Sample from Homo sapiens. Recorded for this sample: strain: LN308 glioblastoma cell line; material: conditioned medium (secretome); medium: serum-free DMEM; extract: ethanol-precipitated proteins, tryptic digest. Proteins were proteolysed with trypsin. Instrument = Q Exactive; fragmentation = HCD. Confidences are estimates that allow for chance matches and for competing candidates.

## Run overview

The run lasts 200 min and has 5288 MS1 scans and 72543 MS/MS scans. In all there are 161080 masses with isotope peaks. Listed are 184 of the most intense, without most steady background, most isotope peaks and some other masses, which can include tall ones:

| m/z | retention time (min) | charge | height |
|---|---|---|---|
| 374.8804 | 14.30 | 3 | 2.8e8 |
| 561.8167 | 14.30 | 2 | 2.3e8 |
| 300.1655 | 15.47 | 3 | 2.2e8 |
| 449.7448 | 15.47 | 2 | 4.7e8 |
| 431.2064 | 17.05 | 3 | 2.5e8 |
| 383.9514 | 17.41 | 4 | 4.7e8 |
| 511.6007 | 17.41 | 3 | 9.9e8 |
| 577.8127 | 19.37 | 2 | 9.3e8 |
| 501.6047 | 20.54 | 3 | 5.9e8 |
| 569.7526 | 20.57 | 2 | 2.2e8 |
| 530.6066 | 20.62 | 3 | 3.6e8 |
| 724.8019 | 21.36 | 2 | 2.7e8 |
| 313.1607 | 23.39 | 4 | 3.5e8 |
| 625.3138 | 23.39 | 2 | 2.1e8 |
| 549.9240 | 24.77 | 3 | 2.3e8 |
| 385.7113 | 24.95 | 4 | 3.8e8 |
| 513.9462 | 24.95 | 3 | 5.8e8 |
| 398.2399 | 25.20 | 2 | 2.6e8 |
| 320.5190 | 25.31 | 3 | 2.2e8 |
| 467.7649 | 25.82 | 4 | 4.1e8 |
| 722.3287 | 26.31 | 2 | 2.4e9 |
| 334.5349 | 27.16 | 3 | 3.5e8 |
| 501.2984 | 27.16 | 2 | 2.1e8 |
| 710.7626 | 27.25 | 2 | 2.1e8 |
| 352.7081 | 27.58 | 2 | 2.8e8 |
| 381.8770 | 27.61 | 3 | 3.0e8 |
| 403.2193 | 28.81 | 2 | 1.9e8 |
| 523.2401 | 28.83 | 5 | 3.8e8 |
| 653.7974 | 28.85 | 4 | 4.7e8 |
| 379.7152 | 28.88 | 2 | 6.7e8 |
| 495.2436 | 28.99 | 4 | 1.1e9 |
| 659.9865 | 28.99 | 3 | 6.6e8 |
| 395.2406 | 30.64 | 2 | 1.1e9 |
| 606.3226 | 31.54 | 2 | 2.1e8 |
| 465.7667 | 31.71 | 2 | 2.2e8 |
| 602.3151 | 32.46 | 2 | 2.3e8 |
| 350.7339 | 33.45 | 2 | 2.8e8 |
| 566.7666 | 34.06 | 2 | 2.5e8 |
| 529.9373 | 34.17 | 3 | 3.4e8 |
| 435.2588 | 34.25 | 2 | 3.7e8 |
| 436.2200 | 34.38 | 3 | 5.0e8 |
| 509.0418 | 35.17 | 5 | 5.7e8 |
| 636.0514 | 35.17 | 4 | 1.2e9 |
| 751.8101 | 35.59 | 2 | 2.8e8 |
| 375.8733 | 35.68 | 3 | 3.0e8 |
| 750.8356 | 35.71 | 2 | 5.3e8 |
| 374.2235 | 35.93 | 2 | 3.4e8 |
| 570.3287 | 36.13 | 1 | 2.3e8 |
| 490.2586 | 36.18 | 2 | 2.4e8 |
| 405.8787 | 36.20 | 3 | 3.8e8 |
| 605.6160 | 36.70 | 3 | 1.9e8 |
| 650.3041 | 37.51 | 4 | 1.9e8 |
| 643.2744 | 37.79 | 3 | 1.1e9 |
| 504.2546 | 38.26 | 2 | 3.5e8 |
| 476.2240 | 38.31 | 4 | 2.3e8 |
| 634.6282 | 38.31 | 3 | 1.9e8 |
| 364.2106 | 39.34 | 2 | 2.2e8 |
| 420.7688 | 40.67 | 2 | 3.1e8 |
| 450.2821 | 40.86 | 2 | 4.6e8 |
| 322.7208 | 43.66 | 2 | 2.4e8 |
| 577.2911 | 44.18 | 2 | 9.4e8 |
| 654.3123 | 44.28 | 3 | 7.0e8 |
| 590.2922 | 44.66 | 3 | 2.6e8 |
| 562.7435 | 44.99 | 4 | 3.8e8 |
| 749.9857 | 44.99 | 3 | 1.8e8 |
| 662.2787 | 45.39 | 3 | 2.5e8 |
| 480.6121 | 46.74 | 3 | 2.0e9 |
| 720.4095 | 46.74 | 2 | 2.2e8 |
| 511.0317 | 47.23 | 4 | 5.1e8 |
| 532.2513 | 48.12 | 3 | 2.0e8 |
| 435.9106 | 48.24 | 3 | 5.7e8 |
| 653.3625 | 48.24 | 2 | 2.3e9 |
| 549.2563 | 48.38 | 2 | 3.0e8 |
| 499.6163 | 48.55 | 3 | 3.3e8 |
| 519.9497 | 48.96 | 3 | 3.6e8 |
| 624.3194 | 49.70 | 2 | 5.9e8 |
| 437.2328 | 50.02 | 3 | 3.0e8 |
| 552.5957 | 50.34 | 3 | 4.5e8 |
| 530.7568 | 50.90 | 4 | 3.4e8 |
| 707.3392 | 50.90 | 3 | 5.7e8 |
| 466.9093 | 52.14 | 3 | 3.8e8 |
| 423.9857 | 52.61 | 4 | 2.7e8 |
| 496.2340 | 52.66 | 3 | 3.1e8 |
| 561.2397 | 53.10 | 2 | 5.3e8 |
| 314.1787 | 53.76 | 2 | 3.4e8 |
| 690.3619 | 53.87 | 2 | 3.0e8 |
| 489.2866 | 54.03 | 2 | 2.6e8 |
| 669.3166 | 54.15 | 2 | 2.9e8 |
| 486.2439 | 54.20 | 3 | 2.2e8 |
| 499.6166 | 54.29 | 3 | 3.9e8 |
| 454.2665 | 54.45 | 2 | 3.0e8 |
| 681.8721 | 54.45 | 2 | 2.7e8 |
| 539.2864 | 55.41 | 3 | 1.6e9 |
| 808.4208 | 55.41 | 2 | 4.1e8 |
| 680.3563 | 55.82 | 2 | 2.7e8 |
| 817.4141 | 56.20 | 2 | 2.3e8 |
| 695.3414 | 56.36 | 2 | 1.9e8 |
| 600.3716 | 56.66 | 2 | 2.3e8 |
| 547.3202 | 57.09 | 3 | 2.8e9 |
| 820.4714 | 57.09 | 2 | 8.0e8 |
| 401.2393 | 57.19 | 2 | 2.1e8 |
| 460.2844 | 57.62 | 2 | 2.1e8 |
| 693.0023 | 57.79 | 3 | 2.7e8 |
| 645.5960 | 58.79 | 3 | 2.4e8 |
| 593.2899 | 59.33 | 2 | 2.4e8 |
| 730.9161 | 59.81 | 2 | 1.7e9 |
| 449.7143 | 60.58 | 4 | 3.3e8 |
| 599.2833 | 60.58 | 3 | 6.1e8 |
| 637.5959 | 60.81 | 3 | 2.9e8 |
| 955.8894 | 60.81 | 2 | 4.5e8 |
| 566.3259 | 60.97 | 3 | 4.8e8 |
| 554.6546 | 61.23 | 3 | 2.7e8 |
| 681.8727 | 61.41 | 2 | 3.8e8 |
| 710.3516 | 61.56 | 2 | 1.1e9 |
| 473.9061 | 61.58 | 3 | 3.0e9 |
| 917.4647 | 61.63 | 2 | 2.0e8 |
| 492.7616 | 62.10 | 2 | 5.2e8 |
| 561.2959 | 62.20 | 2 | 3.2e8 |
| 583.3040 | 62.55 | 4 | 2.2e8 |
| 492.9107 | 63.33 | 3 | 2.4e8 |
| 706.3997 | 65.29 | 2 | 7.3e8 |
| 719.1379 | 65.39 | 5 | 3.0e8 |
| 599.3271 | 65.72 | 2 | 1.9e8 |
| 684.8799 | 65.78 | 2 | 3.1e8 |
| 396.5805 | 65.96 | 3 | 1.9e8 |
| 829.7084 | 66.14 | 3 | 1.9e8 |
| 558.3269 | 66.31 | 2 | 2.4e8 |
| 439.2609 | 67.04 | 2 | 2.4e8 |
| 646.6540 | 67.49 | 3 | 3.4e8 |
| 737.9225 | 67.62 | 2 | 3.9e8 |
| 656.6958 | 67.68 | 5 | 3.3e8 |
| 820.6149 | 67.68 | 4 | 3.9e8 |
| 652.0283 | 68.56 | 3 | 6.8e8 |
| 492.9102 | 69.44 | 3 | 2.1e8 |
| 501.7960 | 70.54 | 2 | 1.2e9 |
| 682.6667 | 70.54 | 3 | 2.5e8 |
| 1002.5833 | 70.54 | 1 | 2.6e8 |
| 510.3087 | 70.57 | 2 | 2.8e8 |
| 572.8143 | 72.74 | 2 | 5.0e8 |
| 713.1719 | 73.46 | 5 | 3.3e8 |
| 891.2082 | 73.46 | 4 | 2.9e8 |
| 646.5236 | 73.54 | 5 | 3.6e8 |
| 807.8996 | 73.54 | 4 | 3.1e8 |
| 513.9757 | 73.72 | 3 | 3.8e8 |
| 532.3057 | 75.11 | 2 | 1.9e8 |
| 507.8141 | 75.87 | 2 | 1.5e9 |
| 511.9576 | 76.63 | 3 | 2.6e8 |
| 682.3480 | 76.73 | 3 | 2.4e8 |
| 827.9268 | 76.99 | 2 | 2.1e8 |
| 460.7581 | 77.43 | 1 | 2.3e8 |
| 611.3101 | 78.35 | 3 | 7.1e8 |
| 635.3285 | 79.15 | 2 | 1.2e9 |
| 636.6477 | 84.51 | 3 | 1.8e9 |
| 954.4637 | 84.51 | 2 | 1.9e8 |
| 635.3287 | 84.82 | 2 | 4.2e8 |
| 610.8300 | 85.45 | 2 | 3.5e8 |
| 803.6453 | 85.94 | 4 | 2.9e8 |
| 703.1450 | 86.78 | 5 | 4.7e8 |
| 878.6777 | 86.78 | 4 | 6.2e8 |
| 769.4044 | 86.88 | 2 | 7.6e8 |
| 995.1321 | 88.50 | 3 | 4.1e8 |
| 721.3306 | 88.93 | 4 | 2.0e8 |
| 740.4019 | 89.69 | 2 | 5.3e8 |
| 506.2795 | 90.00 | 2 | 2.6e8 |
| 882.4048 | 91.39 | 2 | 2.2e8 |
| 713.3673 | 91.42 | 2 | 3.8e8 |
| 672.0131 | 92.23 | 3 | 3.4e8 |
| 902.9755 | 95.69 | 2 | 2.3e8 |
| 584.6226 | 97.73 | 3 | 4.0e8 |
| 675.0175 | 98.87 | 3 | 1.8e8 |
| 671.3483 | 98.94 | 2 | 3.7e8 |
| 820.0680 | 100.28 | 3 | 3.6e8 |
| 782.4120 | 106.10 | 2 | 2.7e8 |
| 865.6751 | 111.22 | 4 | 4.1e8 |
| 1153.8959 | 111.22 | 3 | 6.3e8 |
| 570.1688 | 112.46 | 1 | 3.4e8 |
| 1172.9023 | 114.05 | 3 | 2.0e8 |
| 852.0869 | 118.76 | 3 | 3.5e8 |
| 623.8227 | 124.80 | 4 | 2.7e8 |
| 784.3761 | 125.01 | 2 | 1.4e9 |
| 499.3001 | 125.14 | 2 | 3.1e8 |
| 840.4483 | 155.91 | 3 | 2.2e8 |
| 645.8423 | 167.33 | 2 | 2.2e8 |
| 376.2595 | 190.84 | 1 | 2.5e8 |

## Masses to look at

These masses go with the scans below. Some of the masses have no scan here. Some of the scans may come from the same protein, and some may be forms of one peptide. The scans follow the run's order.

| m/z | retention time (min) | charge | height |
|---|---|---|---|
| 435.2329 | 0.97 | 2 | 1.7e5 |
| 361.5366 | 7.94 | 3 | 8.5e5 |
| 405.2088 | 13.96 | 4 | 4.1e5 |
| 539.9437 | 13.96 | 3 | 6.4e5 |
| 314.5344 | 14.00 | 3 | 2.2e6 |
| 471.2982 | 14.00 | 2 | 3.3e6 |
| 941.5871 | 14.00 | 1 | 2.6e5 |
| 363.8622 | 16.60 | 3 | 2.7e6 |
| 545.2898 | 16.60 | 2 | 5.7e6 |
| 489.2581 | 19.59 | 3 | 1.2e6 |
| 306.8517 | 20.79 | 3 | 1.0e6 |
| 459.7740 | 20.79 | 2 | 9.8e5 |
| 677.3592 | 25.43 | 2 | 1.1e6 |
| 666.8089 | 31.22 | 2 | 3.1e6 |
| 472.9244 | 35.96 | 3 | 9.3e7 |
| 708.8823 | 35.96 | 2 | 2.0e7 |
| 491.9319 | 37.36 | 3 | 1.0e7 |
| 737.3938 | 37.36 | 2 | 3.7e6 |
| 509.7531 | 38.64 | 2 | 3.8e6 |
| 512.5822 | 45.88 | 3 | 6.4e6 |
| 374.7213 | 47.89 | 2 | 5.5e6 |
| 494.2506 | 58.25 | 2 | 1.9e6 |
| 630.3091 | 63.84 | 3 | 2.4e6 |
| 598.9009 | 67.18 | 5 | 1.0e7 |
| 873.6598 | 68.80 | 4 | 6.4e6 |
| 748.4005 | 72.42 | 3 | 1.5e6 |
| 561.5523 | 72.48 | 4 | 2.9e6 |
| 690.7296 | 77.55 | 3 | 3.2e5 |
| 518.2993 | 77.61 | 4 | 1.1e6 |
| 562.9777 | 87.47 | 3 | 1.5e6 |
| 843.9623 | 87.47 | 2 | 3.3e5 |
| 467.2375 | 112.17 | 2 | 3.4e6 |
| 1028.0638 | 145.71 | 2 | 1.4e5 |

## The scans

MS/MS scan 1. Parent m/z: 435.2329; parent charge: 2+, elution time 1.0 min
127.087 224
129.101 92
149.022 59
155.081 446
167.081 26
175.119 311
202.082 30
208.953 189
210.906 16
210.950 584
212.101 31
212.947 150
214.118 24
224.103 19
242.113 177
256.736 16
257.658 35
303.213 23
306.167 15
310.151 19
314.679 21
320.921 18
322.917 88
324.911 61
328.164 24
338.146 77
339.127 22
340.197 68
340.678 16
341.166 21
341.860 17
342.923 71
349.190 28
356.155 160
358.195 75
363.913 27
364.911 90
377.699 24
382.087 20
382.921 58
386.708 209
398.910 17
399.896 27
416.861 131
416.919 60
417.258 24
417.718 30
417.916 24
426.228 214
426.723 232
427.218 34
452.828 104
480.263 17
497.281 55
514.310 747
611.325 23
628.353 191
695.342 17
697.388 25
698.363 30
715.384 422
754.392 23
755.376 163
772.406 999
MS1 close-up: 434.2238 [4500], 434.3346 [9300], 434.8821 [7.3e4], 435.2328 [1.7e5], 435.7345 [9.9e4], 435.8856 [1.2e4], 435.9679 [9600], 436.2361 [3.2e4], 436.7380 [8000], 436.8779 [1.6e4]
Peptide call: PGSNPNKR - 0.99
Source protein: Heterogeneous nuclear ribonucleoprotein L (HNRNPL, P14866)
Fragment matches: y1 175.119; y2 303.213; y3 417.258; y4 514.310; y4++ 257.658; y5 628.353; y5++ 314.679; y6 715.384; y6++ 358.195; y7 772.406; y7++ 386.708; b2 155.081; b3 242.113; b4 356.155; b7 695.342; y4-NH3 497.281; y5-NH3 611.325; y5-NH3++ 306.167; y6-NH3 698.363; y6-H2O++ 349.190; y7-H2O 754.392; y7-NH3 755.376; y7-H2O++ 377.699; b3-H2O 224.103; b4-H2O 338.146; b4-NH3 339.127; a2 127.087; a3 214.118; a4 328.164; parent-H2O++ 426.228; parent-NH3++ 426.723; SN internal 202.082; NP internal 212.101; PNK internal 340.197

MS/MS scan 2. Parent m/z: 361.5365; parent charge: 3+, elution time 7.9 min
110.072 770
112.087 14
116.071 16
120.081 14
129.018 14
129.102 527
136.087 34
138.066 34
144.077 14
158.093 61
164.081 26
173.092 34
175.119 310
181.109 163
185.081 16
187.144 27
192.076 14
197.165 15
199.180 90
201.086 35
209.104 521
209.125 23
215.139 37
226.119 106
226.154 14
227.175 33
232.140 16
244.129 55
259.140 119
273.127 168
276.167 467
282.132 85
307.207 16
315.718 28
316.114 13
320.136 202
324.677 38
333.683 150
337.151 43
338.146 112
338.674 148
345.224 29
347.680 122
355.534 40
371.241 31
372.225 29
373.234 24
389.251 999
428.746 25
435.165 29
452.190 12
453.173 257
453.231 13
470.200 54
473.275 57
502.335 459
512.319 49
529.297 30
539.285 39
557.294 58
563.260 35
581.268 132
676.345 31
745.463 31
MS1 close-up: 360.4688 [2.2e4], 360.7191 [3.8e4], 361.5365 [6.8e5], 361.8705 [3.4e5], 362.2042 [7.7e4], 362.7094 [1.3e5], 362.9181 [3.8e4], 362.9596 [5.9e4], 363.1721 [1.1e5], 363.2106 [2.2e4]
Peptide call: AHEKLDNKK - 0.55; else AHEKDLNKK - 0.15; else another sequence or form - 0.30
Two adjacent residues could be the other way round.
Source protein: Mitochondrial import receptor subunit TOM70 (TOMM70, O94826), if the peptide is right
Fragment matches for the first candidate: y3 389.251; y6 745.463; y6++ 373.234; b2 209.104; b3 338.146; b6++ 347.680; y1-H2O 129.102; y3-H2O 371.241; y3-NH3 372.225; y4-NH3++ 244.129; y7-H2O++ 428.746; b3-H2O 320.136; b6-H2O 676.345; b6-H2O++ 338.674; a2 181.109; parent-H2O+++ 355.534; immonium H 110.072

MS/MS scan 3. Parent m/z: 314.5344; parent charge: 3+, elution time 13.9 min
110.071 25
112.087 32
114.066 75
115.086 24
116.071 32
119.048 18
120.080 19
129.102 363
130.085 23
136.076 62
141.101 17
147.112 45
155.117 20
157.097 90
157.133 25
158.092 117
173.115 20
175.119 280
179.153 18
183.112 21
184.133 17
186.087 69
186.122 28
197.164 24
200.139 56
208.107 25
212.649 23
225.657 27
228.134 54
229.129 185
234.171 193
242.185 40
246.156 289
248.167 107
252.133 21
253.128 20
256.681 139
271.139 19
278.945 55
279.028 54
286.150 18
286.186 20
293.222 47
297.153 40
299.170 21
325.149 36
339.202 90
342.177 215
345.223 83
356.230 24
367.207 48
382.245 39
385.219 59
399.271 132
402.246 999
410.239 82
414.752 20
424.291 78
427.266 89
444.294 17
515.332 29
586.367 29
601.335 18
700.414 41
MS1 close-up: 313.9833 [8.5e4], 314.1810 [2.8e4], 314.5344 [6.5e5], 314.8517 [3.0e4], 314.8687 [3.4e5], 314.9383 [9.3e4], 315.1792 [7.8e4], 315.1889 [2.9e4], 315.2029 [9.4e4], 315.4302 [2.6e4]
Peptide call: IKNAIGVAR - 0.99
Source protein: N(4)-(beta-N-acetylglucosaminyl)-L-asparaginase (AGA, P20933)
Fragment matches: y1 175.119; y2 246.156; y3 345.223; y3++ 173.115; y4 402.246; y5 515.332; y6 586.367; y7 700.414; y8++ 414.752; b2 242.185; b3 356.230; b4 427.266; y1-NH3 158.092; y2-NH3 229.129; y4-NH3 385.219; b3-NH3 339.202; b4-NH3 410.239; a4 399.271; GV-CO internal 129.102; GV internal 157.097; NA internal 186.087; GVA internal 228.134; NAI internal 299.170; immonium R-NH3 112.087

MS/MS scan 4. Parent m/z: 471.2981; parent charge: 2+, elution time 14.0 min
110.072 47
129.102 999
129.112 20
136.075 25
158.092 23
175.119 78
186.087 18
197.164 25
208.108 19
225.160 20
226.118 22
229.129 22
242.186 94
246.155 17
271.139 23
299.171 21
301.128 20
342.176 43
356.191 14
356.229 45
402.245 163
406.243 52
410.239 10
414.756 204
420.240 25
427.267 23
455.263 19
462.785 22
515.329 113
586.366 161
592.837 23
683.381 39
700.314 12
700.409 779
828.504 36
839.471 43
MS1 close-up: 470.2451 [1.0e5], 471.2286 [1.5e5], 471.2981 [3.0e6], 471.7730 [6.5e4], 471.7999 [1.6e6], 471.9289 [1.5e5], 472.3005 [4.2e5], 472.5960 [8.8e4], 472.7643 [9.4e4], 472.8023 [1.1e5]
Same neutral mass as scan 3, in a different charge state and at about the same time. The peaks in common include that scan's b4, y1, y2, y4, y5, y6, y7 and y8++.
Peptide call: IKNAIGVAR - 0.99
Source protein: N(4)-(beta-N-acetylglucosaminyl)-L-asparaginase (AGA, P20933)
Fragment matches: y1 175.119; y2 246.155; y4 402.245; y5 515.329; y6 586.366; y7 700.409; y8 828.504; y8++ 414.756; b2 242.186; b3 356.229; b4 427.267; y1-NH3 158.092; y2-NH3 229.129; y7-NH3 683.381; y8-NH3++ 406.243; b2-NH3 225.160; b4-NH3 410.239; parent-NH3++ 462.785; NA internal 186.087; NAI internal 299.171; NAIG internal 356.191

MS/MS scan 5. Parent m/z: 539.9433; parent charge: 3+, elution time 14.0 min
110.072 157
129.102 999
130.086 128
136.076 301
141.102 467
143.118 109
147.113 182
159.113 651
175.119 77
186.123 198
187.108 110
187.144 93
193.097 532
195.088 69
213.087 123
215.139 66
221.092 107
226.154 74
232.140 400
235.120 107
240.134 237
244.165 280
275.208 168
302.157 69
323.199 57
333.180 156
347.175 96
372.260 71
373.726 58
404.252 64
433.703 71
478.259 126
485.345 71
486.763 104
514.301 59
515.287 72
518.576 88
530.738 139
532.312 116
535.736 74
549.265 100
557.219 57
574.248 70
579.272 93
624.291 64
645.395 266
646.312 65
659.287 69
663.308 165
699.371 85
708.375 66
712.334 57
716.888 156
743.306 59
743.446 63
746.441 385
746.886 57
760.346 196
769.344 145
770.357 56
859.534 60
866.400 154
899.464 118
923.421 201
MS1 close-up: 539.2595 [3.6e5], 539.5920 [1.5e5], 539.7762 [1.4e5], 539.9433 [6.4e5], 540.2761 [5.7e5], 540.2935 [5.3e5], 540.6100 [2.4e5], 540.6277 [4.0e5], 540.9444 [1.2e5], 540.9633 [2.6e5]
Peptide call: GYEKGQPDEELKPK - 0.90
Source protein: Tyrosine--tRNA ligase, cytoplasmic (YARS1, P54577)
Fragment matches: y1 147.113; y2 244.165; y3 372.260; y4 485.345; y8++ 478.259; y12++ 699.371; b2 221.092; b6 663.308; y1-H2O 129.102; y1-NH3 130.086; y2-H2O 226.154; a2 193.097; immonium Y 136.076
Apparently also in the isolation window: SVKEDSNLTLQEKK, charge 3, m/z 540.29; its peaks: b2 187.108; y2 275.208; y3 404.252; y4 532.312; y5 645.395; y6 746.441; b7 760.346

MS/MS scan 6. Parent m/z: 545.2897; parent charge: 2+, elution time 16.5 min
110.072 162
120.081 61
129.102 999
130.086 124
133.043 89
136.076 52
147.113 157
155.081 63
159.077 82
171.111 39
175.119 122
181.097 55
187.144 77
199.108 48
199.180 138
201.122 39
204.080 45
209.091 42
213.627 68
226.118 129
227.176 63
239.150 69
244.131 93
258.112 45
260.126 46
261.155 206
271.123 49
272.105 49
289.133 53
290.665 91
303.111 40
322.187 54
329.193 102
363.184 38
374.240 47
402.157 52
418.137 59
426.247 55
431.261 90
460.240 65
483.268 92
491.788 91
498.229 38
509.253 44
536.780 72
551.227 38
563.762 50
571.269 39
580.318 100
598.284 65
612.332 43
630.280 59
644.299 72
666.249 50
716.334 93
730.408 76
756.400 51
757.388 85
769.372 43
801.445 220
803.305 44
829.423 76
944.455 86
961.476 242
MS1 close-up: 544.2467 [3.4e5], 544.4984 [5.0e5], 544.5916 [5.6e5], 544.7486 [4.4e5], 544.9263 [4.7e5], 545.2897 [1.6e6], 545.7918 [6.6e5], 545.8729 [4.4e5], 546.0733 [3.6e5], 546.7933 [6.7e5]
Peptide call: KC(cam)AADLGLNK - 0.99
Source protein: Adenosine 5'-monophosphoramidase HINT1 (HINT1, P49773)
Fragment matches: y1 147.113; y2 261.155; y3 374.240; y4 431.261; y7 730.408; y8 801.445; y9 961.476; b2 289.133; b7 716.334; b8 829.423; y1-H2O 129.102; y1-NH3 130.086; y2-NH3 244.131; y9-NH3 944.455; b2-H2O 271.123; b2-NH3 272.105; parent-NH3++ 536.780; C(cam)AA internal 303.111; C(cam)AAD internal 418.137; immonium C(cam) 133.043

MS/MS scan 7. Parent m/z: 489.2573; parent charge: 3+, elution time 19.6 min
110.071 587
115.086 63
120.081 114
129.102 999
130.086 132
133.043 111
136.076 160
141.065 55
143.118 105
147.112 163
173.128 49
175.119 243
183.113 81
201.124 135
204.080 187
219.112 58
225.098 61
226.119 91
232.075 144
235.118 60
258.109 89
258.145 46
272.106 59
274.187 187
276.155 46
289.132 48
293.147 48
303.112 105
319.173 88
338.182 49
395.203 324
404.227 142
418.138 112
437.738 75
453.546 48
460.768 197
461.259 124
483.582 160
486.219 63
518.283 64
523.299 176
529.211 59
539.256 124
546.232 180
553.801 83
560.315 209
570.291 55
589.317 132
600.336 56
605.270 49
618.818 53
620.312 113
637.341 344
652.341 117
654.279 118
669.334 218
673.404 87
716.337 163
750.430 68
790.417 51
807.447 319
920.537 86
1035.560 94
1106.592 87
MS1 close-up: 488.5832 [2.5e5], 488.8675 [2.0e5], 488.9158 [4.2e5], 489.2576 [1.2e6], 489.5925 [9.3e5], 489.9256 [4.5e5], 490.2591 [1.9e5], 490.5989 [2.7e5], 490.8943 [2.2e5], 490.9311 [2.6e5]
Compared with scan 6, the neutral mass is about 376.19 Da heavier. Recurring here: that scan's b2 and b7. Shifted by that mass: scan 6's y1 to 523.299 (y4 here), y2 to 637.341 (y5 here), y3 to 750.430 (y6 here), y4 to 807.447 (y7 here), y7 to 1106.592 (y10 here).
Peptide call: KC(cam)AADLGLNKGYR - 0.99
Source protein: Adenosine 5'-monophosphoramidase HINT1 (HINT1, P49773)
Fragment matches: y1 175.119; y2 338.182; y3 395.203; y4 523.299; y5 637.341; y5++ 319.173; y6 750.430; y7 807.447; y7++ 404.227; y8 920.537; y8++ 460.768; y9 1035.560; y9++ 518.283; y10 1106.592; y10++ 553.801; y11++ 589.317; y12++ 669.334; b2 289.132; b5 546.232; b7 716.337; y5-NH3 620.312; y7-NH3 790.417; b2-NH3 272.106; b5-NH3 529.211; parent-NH3+++ 483.582; C(cam)A-CO internal 204.080; C(cam)A internal 232.075; AAD internal 258.109; C(cam)AA internal 303.112; C(cam)AAD internal 418.138; immonium C(cam) 133.043; immonium Y 136.076

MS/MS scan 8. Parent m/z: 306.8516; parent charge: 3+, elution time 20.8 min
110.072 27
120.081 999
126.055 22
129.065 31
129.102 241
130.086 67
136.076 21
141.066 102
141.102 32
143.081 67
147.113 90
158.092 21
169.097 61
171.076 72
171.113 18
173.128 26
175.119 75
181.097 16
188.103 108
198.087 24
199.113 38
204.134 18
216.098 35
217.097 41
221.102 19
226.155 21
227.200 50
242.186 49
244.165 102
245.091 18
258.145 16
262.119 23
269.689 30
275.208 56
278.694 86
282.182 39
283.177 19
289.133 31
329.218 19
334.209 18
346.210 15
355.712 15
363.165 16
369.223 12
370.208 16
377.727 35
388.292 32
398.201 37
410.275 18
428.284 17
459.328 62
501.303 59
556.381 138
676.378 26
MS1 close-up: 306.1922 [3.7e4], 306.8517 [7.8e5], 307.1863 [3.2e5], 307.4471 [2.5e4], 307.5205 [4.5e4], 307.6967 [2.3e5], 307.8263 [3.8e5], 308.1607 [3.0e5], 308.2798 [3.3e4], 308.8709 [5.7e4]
Peptide call: FNTPALKK - 0.99
Source protein: Tyrosine--tRNA ligase, cytoplasmic (YARS1, P54577)
Fragment matches: y1 147.113; y2 275.208; y3 388.292; y4 459.328; y5 556.381; y5++ 278.694; y6++ 329.218; b2 262.119; b3 363.165; y1-H2O 129.102; y1-NH3 130.086; y7-NH3++ 377.727; b2-NH3 245.091; PA-CO internal 141.102; PA internal 169.097; NT-CO internal 188.103; NT-H2O internal 198.087; NT internal 216.098; LK internal 242.186; PAL internal 282.182; PALK internal 410.275; immonium F 120.081

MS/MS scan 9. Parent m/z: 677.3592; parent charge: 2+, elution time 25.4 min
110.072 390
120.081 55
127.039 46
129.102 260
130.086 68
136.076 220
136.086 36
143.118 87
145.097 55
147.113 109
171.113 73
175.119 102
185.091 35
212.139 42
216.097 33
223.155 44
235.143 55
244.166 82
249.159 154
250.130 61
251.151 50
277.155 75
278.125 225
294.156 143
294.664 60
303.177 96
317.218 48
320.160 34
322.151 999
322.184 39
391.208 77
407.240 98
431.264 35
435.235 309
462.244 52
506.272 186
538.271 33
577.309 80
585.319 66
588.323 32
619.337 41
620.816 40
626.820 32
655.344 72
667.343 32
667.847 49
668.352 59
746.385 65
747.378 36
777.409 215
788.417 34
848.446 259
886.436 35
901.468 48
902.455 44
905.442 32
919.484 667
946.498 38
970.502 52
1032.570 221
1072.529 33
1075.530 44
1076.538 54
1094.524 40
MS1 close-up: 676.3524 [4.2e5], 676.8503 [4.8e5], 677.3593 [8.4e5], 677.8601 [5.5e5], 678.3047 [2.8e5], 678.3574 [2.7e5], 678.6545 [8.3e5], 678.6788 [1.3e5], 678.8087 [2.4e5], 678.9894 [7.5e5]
Peptide call: (+26)-TGHIAAGTSTNGIK - 0.85; else another sequence or form - 0.15
Source protein: N(4)-(beta-N-acetylglucosaminyl)-L-asparaginase (AGA, P20933)
Fragment matches: y1 147.113; y3 317.218; y4 431.264; y6 619.337; y8 777.409; y9 848.446; y10 919.484; y11 1032.570; y12++ 585.319; b2 185.091; b3 322.151; b4 435.235; b5 506.272; b6 577.309; b12 1094.524; y1-H2O 129.102; y1-NH3 130.086; y10-H2O 901.468; y10-NH3 902.455; b10-H2O 905.442; a3 294.156; a4 407.240; parent-H2O++ 668.352; GI-CO internal 143.118; GI internal 171.113; TN internal 216.097; HI-CO internal 223.155; HI internal 251.151; HIA internal 322.184; immonium H 110.072

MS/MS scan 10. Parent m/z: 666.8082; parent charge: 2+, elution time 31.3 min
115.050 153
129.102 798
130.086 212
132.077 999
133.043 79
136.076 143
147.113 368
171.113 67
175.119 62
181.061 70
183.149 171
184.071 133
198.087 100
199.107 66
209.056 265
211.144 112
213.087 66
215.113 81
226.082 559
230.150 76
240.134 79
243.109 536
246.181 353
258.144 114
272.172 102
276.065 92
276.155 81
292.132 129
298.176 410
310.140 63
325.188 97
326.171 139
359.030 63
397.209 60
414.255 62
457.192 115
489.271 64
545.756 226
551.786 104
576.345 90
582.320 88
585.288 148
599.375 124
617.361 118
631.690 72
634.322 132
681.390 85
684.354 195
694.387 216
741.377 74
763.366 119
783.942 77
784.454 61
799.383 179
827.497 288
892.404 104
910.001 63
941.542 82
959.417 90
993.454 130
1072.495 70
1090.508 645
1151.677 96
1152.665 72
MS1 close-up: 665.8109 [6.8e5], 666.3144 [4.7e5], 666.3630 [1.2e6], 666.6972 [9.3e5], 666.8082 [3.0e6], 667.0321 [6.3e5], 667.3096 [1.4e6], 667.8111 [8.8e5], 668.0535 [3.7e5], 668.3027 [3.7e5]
Peptide call: NQPTEEKVDC(cam)I - 0.99
Source protein: N(4)-(beta-N-acetylglucosaminyl)-L-asparaginase (AGA, P20933)
Fragment matches: y2 292.132; y5 634.322; y6 763.366; y7 892.404; y8 993.454; y9 1090.508; y9++ 545.756; b2 243.109; y9-H2O 1072.495; b2-NH3 226.082; a2 215.113; PTEE internal 457.192; PTEEK internal 585.288; PTEEKV internal 684.354; immonium C(cam) 133.043

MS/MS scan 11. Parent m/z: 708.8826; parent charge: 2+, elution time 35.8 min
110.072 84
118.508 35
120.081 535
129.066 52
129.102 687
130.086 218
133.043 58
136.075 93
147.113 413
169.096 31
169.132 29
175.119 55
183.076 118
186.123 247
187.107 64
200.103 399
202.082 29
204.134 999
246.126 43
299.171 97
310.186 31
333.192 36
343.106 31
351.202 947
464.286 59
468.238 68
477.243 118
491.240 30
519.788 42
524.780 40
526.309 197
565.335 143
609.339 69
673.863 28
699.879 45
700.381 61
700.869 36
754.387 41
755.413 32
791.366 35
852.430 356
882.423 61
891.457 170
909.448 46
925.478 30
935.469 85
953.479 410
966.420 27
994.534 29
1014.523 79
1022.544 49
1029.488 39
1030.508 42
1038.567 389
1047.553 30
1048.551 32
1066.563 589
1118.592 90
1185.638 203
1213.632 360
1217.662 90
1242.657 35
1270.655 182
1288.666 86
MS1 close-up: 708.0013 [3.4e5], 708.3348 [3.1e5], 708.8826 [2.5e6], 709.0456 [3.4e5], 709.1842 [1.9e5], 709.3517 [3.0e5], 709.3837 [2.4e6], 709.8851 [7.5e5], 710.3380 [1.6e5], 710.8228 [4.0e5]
Peptide call: AQVARPGGDTIFGK - 0.99
Source protein: Adenosine 5'-monophosphoramidase HINT1 (HINT1, P49773)
Fragment matches: y1 147.113; y2 204.134; y3 351.202; y4 464.286; y5 565.335; y9 891.457; y10 1047.553; y11 1118.592; y12 1217.662; y12++ 609.339; b2 200.103; b3 299.171; b5 526.309; b9 852.430; b10 953.479; b10++ 477.243; b11 1066.563; b12 1213.632; b13 1270.655; y1-H2O 129.102; y1-NH3 130.086; y2-H2O 186.123; y2-NH3 187.107; y3-H2O 333.192; b2-NH3 183.076; b10-H2O 935.469; b10-H2O++ 468.238; b11-H2O 1048.551; b11-H2O++ 524.780; a10 925.478; a11 1038.567; a12 1185.638; a13 1242.657; parent-H2O++ 699.879; immonium F 120.081; parent-H2O++ M+1 700.381

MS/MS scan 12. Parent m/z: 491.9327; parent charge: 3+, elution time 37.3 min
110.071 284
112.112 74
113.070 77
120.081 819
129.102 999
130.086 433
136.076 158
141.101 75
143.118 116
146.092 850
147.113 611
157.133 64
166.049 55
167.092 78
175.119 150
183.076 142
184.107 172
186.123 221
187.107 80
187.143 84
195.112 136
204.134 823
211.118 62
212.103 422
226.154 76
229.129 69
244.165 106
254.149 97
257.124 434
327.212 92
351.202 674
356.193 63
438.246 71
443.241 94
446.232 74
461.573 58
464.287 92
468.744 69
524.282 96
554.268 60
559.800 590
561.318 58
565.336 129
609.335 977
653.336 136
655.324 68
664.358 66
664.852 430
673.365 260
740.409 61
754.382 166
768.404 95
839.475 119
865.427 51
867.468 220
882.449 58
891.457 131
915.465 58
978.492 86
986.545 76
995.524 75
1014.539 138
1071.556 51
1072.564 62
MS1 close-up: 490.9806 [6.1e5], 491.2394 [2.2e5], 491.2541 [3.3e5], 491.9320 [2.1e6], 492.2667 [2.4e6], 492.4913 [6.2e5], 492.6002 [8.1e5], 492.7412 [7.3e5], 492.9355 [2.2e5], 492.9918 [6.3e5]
Relative to scan 11, the neutral mass is about 57.03 Da heavier. The peaks in common include scan 11's y1, y2, y3, y4, y5, y9 and y12++. Shifted by that mass: scan 11's b2 to 257.124, b3 to 356.193.
Peptide call: (cam)-AQVARPGGDTIFGK - 0.90
Source protein: Adenosine 5'-monophosphoramidase HINT1 (HINT1, P49773)
Fragment matches: y1 147.113; y2 204.134; y3 351.202; y4 464.287; y5 565.336; y9 891.457; y9++ 446.232; y10++ 524.282; y11++ 559.800; y12++ 609.335; y13++ 673.365; b2 257.124; b3 356.193; y1-H2O 129.102; y1-NH3 130.086; y2-H2O 186.123; y2-NH3 187.107; y13-H2O++ 664.358; y13-NH3++ 664.852; a2 229.129; PGG internal 212.103; VAR internal 327.212; immonium F 120.081

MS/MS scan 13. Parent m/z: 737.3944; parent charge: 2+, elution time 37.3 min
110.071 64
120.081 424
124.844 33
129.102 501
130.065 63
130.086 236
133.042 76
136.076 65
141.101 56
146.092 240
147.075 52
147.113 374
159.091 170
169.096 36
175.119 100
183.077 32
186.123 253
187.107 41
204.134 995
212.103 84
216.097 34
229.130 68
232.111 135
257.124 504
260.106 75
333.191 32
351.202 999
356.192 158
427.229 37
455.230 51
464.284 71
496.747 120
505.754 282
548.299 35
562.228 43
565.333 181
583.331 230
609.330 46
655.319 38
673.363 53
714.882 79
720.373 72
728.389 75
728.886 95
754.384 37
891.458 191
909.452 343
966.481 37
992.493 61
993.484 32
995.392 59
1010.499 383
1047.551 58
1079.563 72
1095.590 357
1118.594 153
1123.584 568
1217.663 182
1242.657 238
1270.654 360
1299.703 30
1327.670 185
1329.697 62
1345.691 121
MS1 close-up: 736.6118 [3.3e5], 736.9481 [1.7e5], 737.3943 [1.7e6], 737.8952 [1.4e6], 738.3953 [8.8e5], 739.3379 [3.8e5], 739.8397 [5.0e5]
Same neutral mass as scan 12, in a different charge state and at about the same time. Recurring here: that scan's y1, y2, y3, y4, y5, y9, y12++ and y13++.
Peptide call: (cam)-AQVARPGGDTIFGK - 0.90
Source protein: Adenosine 5'-monophosphoramidase HINT1 (HINT1, P49773)
Fragment matches: y1 147.113; y2 204.134; y3 351.202; y4 464.284; y5 565.333; y9 891.458; y10 1047.551; y11 1118.594; y12 1217.663; y12++ 609.330; y13++ 673.363; b2 257.124; b3 356.192; b4 427.229; b5 583.331; b9 909.452; b9++ 455.230; b10 1010.499; b10++ 505.754; b11 1123.584; b12 1270.654; b13 1327.670; y1-H2O 129.102; y1-NH3 130.086; y2-H2O 186.123; y2-NH3 187.107; y3-H2O 333.191; b7-NH3 720.373; b10-H2O 992.493; b10-H2O++ 496.747; a2 229.130; a11 1095.590; a12 1242.657; parent-H2O++ 728.389; parent-NH3++ 728.886; PGG internal 212.103; immonium F 120.081

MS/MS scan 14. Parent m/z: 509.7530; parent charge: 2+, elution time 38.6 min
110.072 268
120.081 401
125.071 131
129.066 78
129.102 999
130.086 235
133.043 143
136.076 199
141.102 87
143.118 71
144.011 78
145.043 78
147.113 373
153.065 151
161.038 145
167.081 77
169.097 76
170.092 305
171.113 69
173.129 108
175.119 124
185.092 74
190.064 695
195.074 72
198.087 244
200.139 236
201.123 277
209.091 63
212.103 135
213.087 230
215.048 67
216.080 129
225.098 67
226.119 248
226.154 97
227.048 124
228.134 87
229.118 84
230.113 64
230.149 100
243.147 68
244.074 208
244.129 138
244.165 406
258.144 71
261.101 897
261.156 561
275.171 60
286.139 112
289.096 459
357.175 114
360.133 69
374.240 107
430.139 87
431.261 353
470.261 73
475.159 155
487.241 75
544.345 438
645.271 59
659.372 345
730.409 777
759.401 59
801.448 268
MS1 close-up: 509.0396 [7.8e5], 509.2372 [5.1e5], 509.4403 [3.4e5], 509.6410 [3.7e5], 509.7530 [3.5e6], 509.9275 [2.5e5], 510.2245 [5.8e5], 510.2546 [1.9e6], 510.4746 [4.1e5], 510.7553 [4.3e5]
Against scan 6, this peptide measures about 71.07 Da lighter. Recurring here: that scan's y1, y2, y3, y4, y7 and y8. Moved by the same mass: scan 6's b7 to 645.271 (b6 here).
Peptide call: (cam)-C(cam)AADLGLNK - 0.75; else another sequence or form - 0.25
Source protein: Adenosine 5'-monophosphoramidase HINT1 (HINT1, P49773), if the peptide is right
Fragment matches: y1 147.113; y2 261.156; y3 374.240; y4 431.261; y5 544.345; y6 659.372; y7 730.409; y8 801.448; b2 289.096; b3 360.133; b4 475.159; b6 645.271; y1-H2O 129.102; y1-NH3 130.086; y2-H2O 243.147; y2-NH3 244.129; a1 190.064; a2 261.101; LG-CO internal 143.118; LG internal 171.113; LN-CO internal 200.139; DL-CO internal 201.123; LN internal 228.134; DL internal 229.118; DLG internal 286.139; ADLG internal 357.175; immonium C(cam) 133.043

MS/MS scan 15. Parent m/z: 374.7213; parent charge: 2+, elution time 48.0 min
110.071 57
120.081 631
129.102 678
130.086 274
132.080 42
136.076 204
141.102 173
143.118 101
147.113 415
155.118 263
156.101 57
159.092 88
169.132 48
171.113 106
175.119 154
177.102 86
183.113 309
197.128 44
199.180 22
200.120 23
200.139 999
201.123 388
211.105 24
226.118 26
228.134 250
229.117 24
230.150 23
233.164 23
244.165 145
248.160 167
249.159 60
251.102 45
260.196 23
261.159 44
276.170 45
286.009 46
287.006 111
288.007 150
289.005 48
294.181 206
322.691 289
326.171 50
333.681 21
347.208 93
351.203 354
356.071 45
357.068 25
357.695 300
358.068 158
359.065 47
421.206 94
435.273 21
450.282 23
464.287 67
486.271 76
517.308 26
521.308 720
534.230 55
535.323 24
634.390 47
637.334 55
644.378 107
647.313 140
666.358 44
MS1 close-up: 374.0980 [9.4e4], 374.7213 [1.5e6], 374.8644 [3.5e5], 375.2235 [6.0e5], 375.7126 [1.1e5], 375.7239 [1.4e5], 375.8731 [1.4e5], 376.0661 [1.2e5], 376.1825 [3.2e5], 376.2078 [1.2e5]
Peptide call: (+26)-GLPGPPGK - 0.50; else another sequence or form - 0.50
Source protein: Collagen alpha-1(XV) chain (COL15A1, P39059) (or a close relative), if the peptide is right
Fragment matches: y1 147.113; y5++ 228.134; b2 197.128; b3 294.181; b4 351.203; y1-H2O 129.102; y1-NH3 130.086; b3-H2O 276.170; a2 169.132

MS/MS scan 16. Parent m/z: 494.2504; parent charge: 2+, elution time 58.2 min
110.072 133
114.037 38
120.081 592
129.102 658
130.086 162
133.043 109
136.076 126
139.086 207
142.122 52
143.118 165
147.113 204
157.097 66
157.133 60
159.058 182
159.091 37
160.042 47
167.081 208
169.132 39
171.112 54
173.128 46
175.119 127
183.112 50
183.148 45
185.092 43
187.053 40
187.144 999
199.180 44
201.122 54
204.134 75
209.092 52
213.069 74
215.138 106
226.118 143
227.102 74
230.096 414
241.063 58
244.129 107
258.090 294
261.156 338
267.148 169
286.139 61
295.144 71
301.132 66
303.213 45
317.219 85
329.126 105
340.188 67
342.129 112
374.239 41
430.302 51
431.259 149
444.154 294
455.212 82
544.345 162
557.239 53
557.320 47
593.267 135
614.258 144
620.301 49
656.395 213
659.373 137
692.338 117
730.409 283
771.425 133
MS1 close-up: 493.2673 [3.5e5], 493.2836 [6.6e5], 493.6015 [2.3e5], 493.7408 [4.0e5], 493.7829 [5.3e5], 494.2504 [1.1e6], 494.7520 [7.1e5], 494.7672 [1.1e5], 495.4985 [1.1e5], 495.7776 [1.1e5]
Against scan 6, this peptide measures about 102.08 Da lighter. The peaks in common include that scan's y1, y2, y3, y4 and y7. Shifted by that mass: that scan's b2 to 187.053 (b1 here), b7 to 614.258 (b6 here).
Peptide call: (+26)-C(cam)AADLGLNK - 0.90
Source protein: Adenosine 5'-monophosphoramidase HINT1 (HINT1, P49773)
Fragment matches: y1 147.113; y2 261.156; y3 374.239; y4 431.259; y5 544.345; y6 659.373; y7 730.409; b1 187.053; b2 258.090; b3 329.126; b4 444.154; b5 557.239; b6 614.258; y1-H2O 129.102; y1-NH3 130.086; y2-NH3 244.129; a1 159.058; a2 230.096; a3 301.132; DLG internal 286.139; immonium C(cam) 133.043

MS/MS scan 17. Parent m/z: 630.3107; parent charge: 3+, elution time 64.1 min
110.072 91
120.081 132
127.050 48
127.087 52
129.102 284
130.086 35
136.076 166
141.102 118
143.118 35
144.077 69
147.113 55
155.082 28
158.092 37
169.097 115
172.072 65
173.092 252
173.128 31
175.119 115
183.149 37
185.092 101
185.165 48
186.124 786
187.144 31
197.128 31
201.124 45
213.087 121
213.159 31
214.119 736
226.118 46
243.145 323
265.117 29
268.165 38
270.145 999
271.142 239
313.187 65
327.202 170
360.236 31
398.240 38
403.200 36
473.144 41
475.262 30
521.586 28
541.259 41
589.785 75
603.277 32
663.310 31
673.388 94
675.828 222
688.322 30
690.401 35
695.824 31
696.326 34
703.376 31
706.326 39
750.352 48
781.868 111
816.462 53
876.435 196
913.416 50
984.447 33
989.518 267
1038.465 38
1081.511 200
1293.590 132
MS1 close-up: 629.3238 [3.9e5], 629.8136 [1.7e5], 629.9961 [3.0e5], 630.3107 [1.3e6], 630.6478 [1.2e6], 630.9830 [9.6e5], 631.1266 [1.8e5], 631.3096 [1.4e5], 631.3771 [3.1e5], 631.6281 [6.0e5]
Peptide call: NVIPDPSKYC(cam)GPYKPPG - 0.80; else another sequence or form - 0.20
Source protein: N(4)-(beta-N-acetylglucosaminyl)-L-asparaginase (AGA, P20933), if the peptide is right
Fragment matches: y2 173.092; y3 270.145; y4 398.240; y9 1038.465; y12++ 675.828; y14++ 781.868; b2 214.119; b3 327.202; y2-H2O 155.082; a2 186.124; PS internal 185.092; VI-CO internal 185.165; PD internal 213.087; VI internal 213.159; PSK internal 313.187; immonium Y 136.076

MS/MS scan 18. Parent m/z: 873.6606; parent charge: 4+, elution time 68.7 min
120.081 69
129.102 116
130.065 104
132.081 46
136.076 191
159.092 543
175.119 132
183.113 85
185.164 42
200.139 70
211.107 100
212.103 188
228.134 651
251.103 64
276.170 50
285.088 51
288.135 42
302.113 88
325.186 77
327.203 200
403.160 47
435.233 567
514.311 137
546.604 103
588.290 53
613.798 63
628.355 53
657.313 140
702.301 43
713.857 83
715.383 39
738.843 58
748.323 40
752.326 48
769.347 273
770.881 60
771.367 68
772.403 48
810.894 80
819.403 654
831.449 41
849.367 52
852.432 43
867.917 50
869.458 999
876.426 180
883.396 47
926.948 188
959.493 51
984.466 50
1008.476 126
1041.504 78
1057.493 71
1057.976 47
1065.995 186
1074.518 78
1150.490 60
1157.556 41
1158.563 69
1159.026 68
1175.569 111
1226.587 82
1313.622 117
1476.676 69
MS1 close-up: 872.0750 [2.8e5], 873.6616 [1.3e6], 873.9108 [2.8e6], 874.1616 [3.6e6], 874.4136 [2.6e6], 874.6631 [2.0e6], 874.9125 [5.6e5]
Compared with scan 1, the neutral mass is about 2622.16 Da heavier. Recurring here: that scan's y1, y4, y5, y6 and y7.
Peptide call: LNVFKNDQDTWDYTNPNLSGQGDPGSNPNKR - 0.99
Source protein: Heterogeneous nuclear ribonucleoprotein L (HNRNPL, P14866)
Fragment matches: y1 175.119; y4 514.311; y5 628.355; y6 715.383; y7 772.403; y8 869.458; y8++ 435.233; y10 1041.504; y12 1226.587; y12++ 613.798; y13 1313.622; y13++ 657.313; y14++ 713.857; y15++ 770.881; y16++ 819.403; y16+++ 546.604; y17++ 876.426; y18++ 926.948; y19++ 1008.476; y20++ 1065.995; y21++ 1159.026; b2 228.134; b3 327.203; b8 959.493; b9 1074.518; b10 1175.569; b10++ 588.290; b12 1476.676; b12++ 738.843; y8-NH3 852.432; y16-NH3++ 810.894; y17-NH3++ 867.917; b2-NH3 211.107; b9-NH3 1057.493; b10-H2O 1157.556; a2 200.139; NP internal 212.103; FK internal 276.170; TW internal 288.135; WD internal 302.113; PNL internal 325.186; DTW internal 403.160; immonium F 120.081; immonium Y 136.076; immonium W 159.092

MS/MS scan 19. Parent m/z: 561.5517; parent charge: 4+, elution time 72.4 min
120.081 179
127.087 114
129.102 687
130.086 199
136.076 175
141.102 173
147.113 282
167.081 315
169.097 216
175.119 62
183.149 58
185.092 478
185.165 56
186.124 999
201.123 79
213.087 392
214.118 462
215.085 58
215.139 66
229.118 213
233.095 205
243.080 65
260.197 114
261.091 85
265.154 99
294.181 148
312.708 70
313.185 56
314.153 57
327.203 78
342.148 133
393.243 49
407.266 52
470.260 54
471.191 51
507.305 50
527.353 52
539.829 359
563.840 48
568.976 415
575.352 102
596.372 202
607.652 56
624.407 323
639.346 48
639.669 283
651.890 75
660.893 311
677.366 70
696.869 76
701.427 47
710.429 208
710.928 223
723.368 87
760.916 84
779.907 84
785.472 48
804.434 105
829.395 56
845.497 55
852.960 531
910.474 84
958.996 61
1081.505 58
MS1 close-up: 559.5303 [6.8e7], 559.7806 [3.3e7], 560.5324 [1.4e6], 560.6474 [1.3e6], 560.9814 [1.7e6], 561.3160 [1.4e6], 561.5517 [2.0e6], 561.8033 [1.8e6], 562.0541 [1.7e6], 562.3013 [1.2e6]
Peptide call: NVIPDPSKYC(cam)GPYKPPGILK - 0.99
Source protein: N(4)-(beta-N-acetylglucosaminyl)-L-asparaginase (AGA, P20933)
Fragment matches: y1 147.113; y2 260.197; y5 527.353; y6 624.407; y6++ 312.708; y12++ 696.869; y13++ 760.916; y14++ 804.434; y15++ 852.960; y15+++ 568.976; y16++ 910.474; y17++ 958.996; y17+++ 639.669; y18+++ 677.366; b2 214.118; b3 327.203; b7 723.368; y1-H2O 129.102; y1-NH3 130.086; a2 186.124; PS-H2O internal 167.081; PS internal 185.092; PD internal 213.087; PSK internal 313.185; immonium Y 136.076

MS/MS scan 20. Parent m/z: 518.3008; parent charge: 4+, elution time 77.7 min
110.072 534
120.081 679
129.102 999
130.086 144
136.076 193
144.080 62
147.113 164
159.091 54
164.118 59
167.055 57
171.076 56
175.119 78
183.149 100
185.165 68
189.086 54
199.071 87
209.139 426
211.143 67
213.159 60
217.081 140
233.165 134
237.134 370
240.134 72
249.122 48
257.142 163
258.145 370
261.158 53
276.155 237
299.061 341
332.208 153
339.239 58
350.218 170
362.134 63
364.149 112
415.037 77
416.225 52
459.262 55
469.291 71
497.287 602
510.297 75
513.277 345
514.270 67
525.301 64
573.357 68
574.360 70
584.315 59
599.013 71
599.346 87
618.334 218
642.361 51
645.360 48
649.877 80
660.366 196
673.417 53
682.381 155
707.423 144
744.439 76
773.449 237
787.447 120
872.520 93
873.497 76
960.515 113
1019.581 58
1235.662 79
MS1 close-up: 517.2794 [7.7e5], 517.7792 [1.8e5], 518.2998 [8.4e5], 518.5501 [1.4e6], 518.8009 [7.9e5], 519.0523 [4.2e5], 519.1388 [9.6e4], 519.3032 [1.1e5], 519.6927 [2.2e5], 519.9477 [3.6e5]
Peptide call: HVLFPLKSEFVILRDEK - 0.99
Source protein: Tyrosine--tRNA ligase, cytoplasmic (YARS1, P54577)
Fragment matches: y1 147.113; y2 276.155; y5 660.366; y6 773.449; y7 872.520; y8 1019.581; y8++ 510.297; y10 1235.662; y10++ 618.334; y11++ 682.381; y13++ 787.447; y13+++ 525.301; b2 237.134; b3 350.218; b4 497.287; b6 707.423; b15+++ 599.013; y1-H2O 129.102; y1-NH3 130.086; y2-H2O 258.145; y5-H2O 642.361; b3-H2O 332.208; a2 209.139; a4 469.291; PL-CO internal 183.149; VL-CO internal 185.165; SE-CO internal 189.086; SE-H2O internal 199.071; PL internal 211.143; VL internal 213.159; SE internal 217.081; LF-CO internal 233.165; LF internal 261.158; PLK internal 339.239; SEF internal 364.149; immonium H 110.072; immonium F 120.081; b15+++ M+1 599.346

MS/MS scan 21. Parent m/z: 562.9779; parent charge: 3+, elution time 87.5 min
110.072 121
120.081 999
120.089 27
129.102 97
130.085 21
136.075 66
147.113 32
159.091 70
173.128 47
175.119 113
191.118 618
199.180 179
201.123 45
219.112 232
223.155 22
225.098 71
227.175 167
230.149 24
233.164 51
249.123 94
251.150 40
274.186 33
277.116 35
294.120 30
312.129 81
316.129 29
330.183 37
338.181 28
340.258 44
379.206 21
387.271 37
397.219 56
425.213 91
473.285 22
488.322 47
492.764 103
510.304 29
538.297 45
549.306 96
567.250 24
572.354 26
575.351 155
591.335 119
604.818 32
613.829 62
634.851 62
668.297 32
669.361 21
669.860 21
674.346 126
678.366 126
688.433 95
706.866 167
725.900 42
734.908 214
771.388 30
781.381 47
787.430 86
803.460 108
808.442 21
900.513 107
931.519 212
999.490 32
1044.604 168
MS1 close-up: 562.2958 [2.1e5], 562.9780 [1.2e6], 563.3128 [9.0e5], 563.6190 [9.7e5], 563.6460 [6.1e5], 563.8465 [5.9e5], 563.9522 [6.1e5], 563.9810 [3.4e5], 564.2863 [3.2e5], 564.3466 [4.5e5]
Peptide call: AFLSSHLQDLSTIVR - 0.99
Source protein: Collagen alpha-1(XV) chain (COL15A1, P39059)
Fragment matches: y1 175.119; y2 274.186; y3 387.271; y4 488.322; y5 575.351; y6 688.433; y7 803.460; y8 931.519; y9 1044.604; y10++ 591.335; y11++ 634.851; y12++ 678.366; y13++ 734.908; y14++ 808.442; b2 219.112; b9 999.490; y12-H2O++ 669.361; y13-H2O++ 725.900; a2 191.118; LS-CO internal 173.128; LS internal 201.123; HL-CO internal 223.155; SH internal 225.098; HL internal 251.150; SSH-H2O internal 294.120; SSH internal 312.129; SHL internal 338.181; HLQ internal 379.206; LSSH internal 425.213; immonium H 110.072; immonium F 120.081; y12-H2O++ M+1 669.860
Apparently also in the isolation window: ILLLGLDNAGK, charge 2, m/z 563.85; its peaks: y1 147.113; b2 227.175; b3 340.258; y7 674.346; y8 787.430; y9 900.513

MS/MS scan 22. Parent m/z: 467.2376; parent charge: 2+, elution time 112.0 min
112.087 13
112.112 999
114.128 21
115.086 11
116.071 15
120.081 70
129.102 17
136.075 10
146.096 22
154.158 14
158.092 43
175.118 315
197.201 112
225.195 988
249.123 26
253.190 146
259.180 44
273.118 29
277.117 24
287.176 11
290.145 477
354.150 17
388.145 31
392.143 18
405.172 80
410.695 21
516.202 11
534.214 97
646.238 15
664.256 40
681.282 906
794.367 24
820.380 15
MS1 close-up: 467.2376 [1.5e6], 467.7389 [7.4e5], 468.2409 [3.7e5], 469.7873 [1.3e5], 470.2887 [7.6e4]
Peptide call: (+26)-IIFEDDR - 0.80; else another sequence or form - 0.20
Source protein: Adenosine 5'-monophosphoramidase HINT1 (HINT1, P49773), if the peptide is right
Fragment matches: y1 175.118; y2 290.145; y3 405.172; y4 534.214; y5 681.282; y6 794.367; b2 253.190; y1-NH3 158.092; y2-NH3 273.118; y3-NH3 388.145; y4-H2O 516.202; y5-NH3 664.256; a1 112.112; a2 225.195; FE-CO internal 249.123; FE internal 277.117; FED internal 392.143; immonium R-NH3 112.087; immonium F 120.081

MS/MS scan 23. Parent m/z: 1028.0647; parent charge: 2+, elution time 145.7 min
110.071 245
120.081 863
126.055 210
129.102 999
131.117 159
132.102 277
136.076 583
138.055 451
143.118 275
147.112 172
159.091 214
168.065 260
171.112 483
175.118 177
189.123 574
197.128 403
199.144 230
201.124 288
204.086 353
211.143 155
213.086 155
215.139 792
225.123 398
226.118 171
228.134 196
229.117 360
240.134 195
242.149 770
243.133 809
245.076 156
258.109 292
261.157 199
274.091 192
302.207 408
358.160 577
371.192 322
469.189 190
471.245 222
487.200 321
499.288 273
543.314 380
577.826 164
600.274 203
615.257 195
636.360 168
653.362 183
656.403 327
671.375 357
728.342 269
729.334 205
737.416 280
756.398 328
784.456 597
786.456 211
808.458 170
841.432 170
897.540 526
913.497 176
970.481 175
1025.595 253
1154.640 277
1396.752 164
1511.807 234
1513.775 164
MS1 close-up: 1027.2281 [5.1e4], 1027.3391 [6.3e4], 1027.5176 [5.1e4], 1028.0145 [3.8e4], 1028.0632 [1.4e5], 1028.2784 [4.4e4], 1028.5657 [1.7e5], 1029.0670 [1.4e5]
Peptide call: IQKETALLQELEDLELGI - 0.99
Source protein: Eukaryotic translation initiation factor 2A (EIF2A, Q9BY44)
Fragment matches: y1 132.102; y2 189.123; y3 302.207; b2 242.149; b4 499.288; b6 671.375; b7 784.456; b8 897.540; b9 1025.595; b10 1154.640; b10++ 577.826; b13 1511.807; b13++ 756.398; y2-H2O 171.112; b2-NH3 225.123; b6-H2O 653.362; LED internal 358.160; LQE internal 371.192; LEDL internal 471.245; ELED internal 487.200

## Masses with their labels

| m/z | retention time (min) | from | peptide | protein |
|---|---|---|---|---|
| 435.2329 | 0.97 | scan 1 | PGSNPNKR | HNRNPL |
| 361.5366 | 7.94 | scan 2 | AHEKLDNKK (uncertain) | TOMM70, if the peptide is right |
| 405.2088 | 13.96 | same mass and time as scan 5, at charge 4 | GYEKGQPDEELKPK | YARS1 |
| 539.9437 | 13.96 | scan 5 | GYEKGQPDEELKPK | YARS1 |
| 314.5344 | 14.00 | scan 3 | IKNAIGVAR | AGA |
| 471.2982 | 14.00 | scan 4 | IKNAIGVAR | AGA |
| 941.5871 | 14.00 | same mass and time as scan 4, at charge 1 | IKNAIGVAR | AGA |
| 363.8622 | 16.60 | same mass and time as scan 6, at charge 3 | KC(cam)AADLGLNK | HINT1 |
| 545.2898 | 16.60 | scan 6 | KC(cam)AADLGLNK | HINT1 |
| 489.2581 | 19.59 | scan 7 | KC(cam)AADLGLNKGYR | HINT1 |
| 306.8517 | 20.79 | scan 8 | FNTPALKK | YARS1 |
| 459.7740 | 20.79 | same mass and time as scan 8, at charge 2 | FNTPALKK | YARS1 |
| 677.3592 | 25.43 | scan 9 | (+26)-TGHIAAGTSTNGIK | AGA |
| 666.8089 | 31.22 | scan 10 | NQPTEEKVDC(cam)I | AGA |
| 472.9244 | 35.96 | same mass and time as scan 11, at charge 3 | AQVARPGGDTIFGK | HINT1 |
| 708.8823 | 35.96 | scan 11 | AQVARPGGDTIFGK | HINT1 |
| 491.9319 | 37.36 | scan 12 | (cam)-AQVARPGGDTIFGK | HINT1 |
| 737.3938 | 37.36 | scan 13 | (cam)-AQVARPGGDTIFGK | HINT1 |
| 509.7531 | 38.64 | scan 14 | (cam)-C(cam)AADLGLNK (uncertain) | HINT1, if the peptide is right |
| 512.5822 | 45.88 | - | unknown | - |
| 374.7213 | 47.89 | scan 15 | (+26)-GLPGPPGK (only a guess) | COL15A1 (or a close relative), if the peptide is right |
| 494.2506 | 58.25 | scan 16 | (+26)-C(cam)AADLGLNK | HINT1 |
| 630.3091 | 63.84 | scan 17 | NVIPDPSKYC(cam)GPYKPPG (uncertain) | AGA, if the peptide is right |
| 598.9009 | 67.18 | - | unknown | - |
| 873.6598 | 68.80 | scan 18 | LNVFKNDQDTWDYTNPNLSGQGDPGSNPNKR | HNRNPL |
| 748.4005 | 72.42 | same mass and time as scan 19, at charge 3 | NVIPDPSKYC(cam)GPYKPPGILK | AGA |
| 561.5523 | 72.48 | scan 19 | NVIPDPSKYC(cam)GPYKPPGILK | AGA |
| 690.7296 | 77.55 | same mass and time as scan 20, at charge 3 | HVLFPLKSEFVILRDEK | YARS1 |
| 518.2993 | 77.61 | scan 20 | HVLFPLKSEFVILRDEK | YARS1 |
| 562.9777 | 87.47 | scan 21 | AFLSSHLQDLSTIVR | COL15A1 |
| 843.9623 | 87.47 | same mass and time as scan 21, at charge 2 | AFLSSHLQDLSTIVR | COL15A1 |
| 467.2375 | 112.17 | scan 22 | (+26)-IIFEDDR (uncertain) | HINT1, if the peptide is right |
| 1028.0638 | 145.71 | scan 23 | IQKETALLQELEDLELGI | EIF2A |

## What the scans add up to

- Scans 1 and 18: 2 peptides of Heterogeneous nuclear ribonucleoprotein L (HNRNPL, P14866). These scans cover residues 273-303 of its 589 residues.
- Scans 3, 4, 9, 10 and 19: 4 peptides of N(4)-(beta-N-acetylglucosaminyl)-L-asparaginase (AGA, P20933). These scans cover residues 108-116, 170-189, 215-228 and 336-346 of its 346 residues. Scan 17 may belong here too.
- Scans 5, 8 and 20: 3 peptides of Tyrosine--tRNA ligase, cytoplasmic (YARS1, P54577). These scans cover residues 266-282, 328-335 and 471-484 of its 528 residues.
- Scans 6, 7, 11, 12, 13 and 16: 4 peptides of Adenosine 5'-monophosphoramidase HINT1 (HINT1, P49773). These scans cover residues 8-21 and 83-95 of its 126 residues. Scans 14 and 22 may belong here too.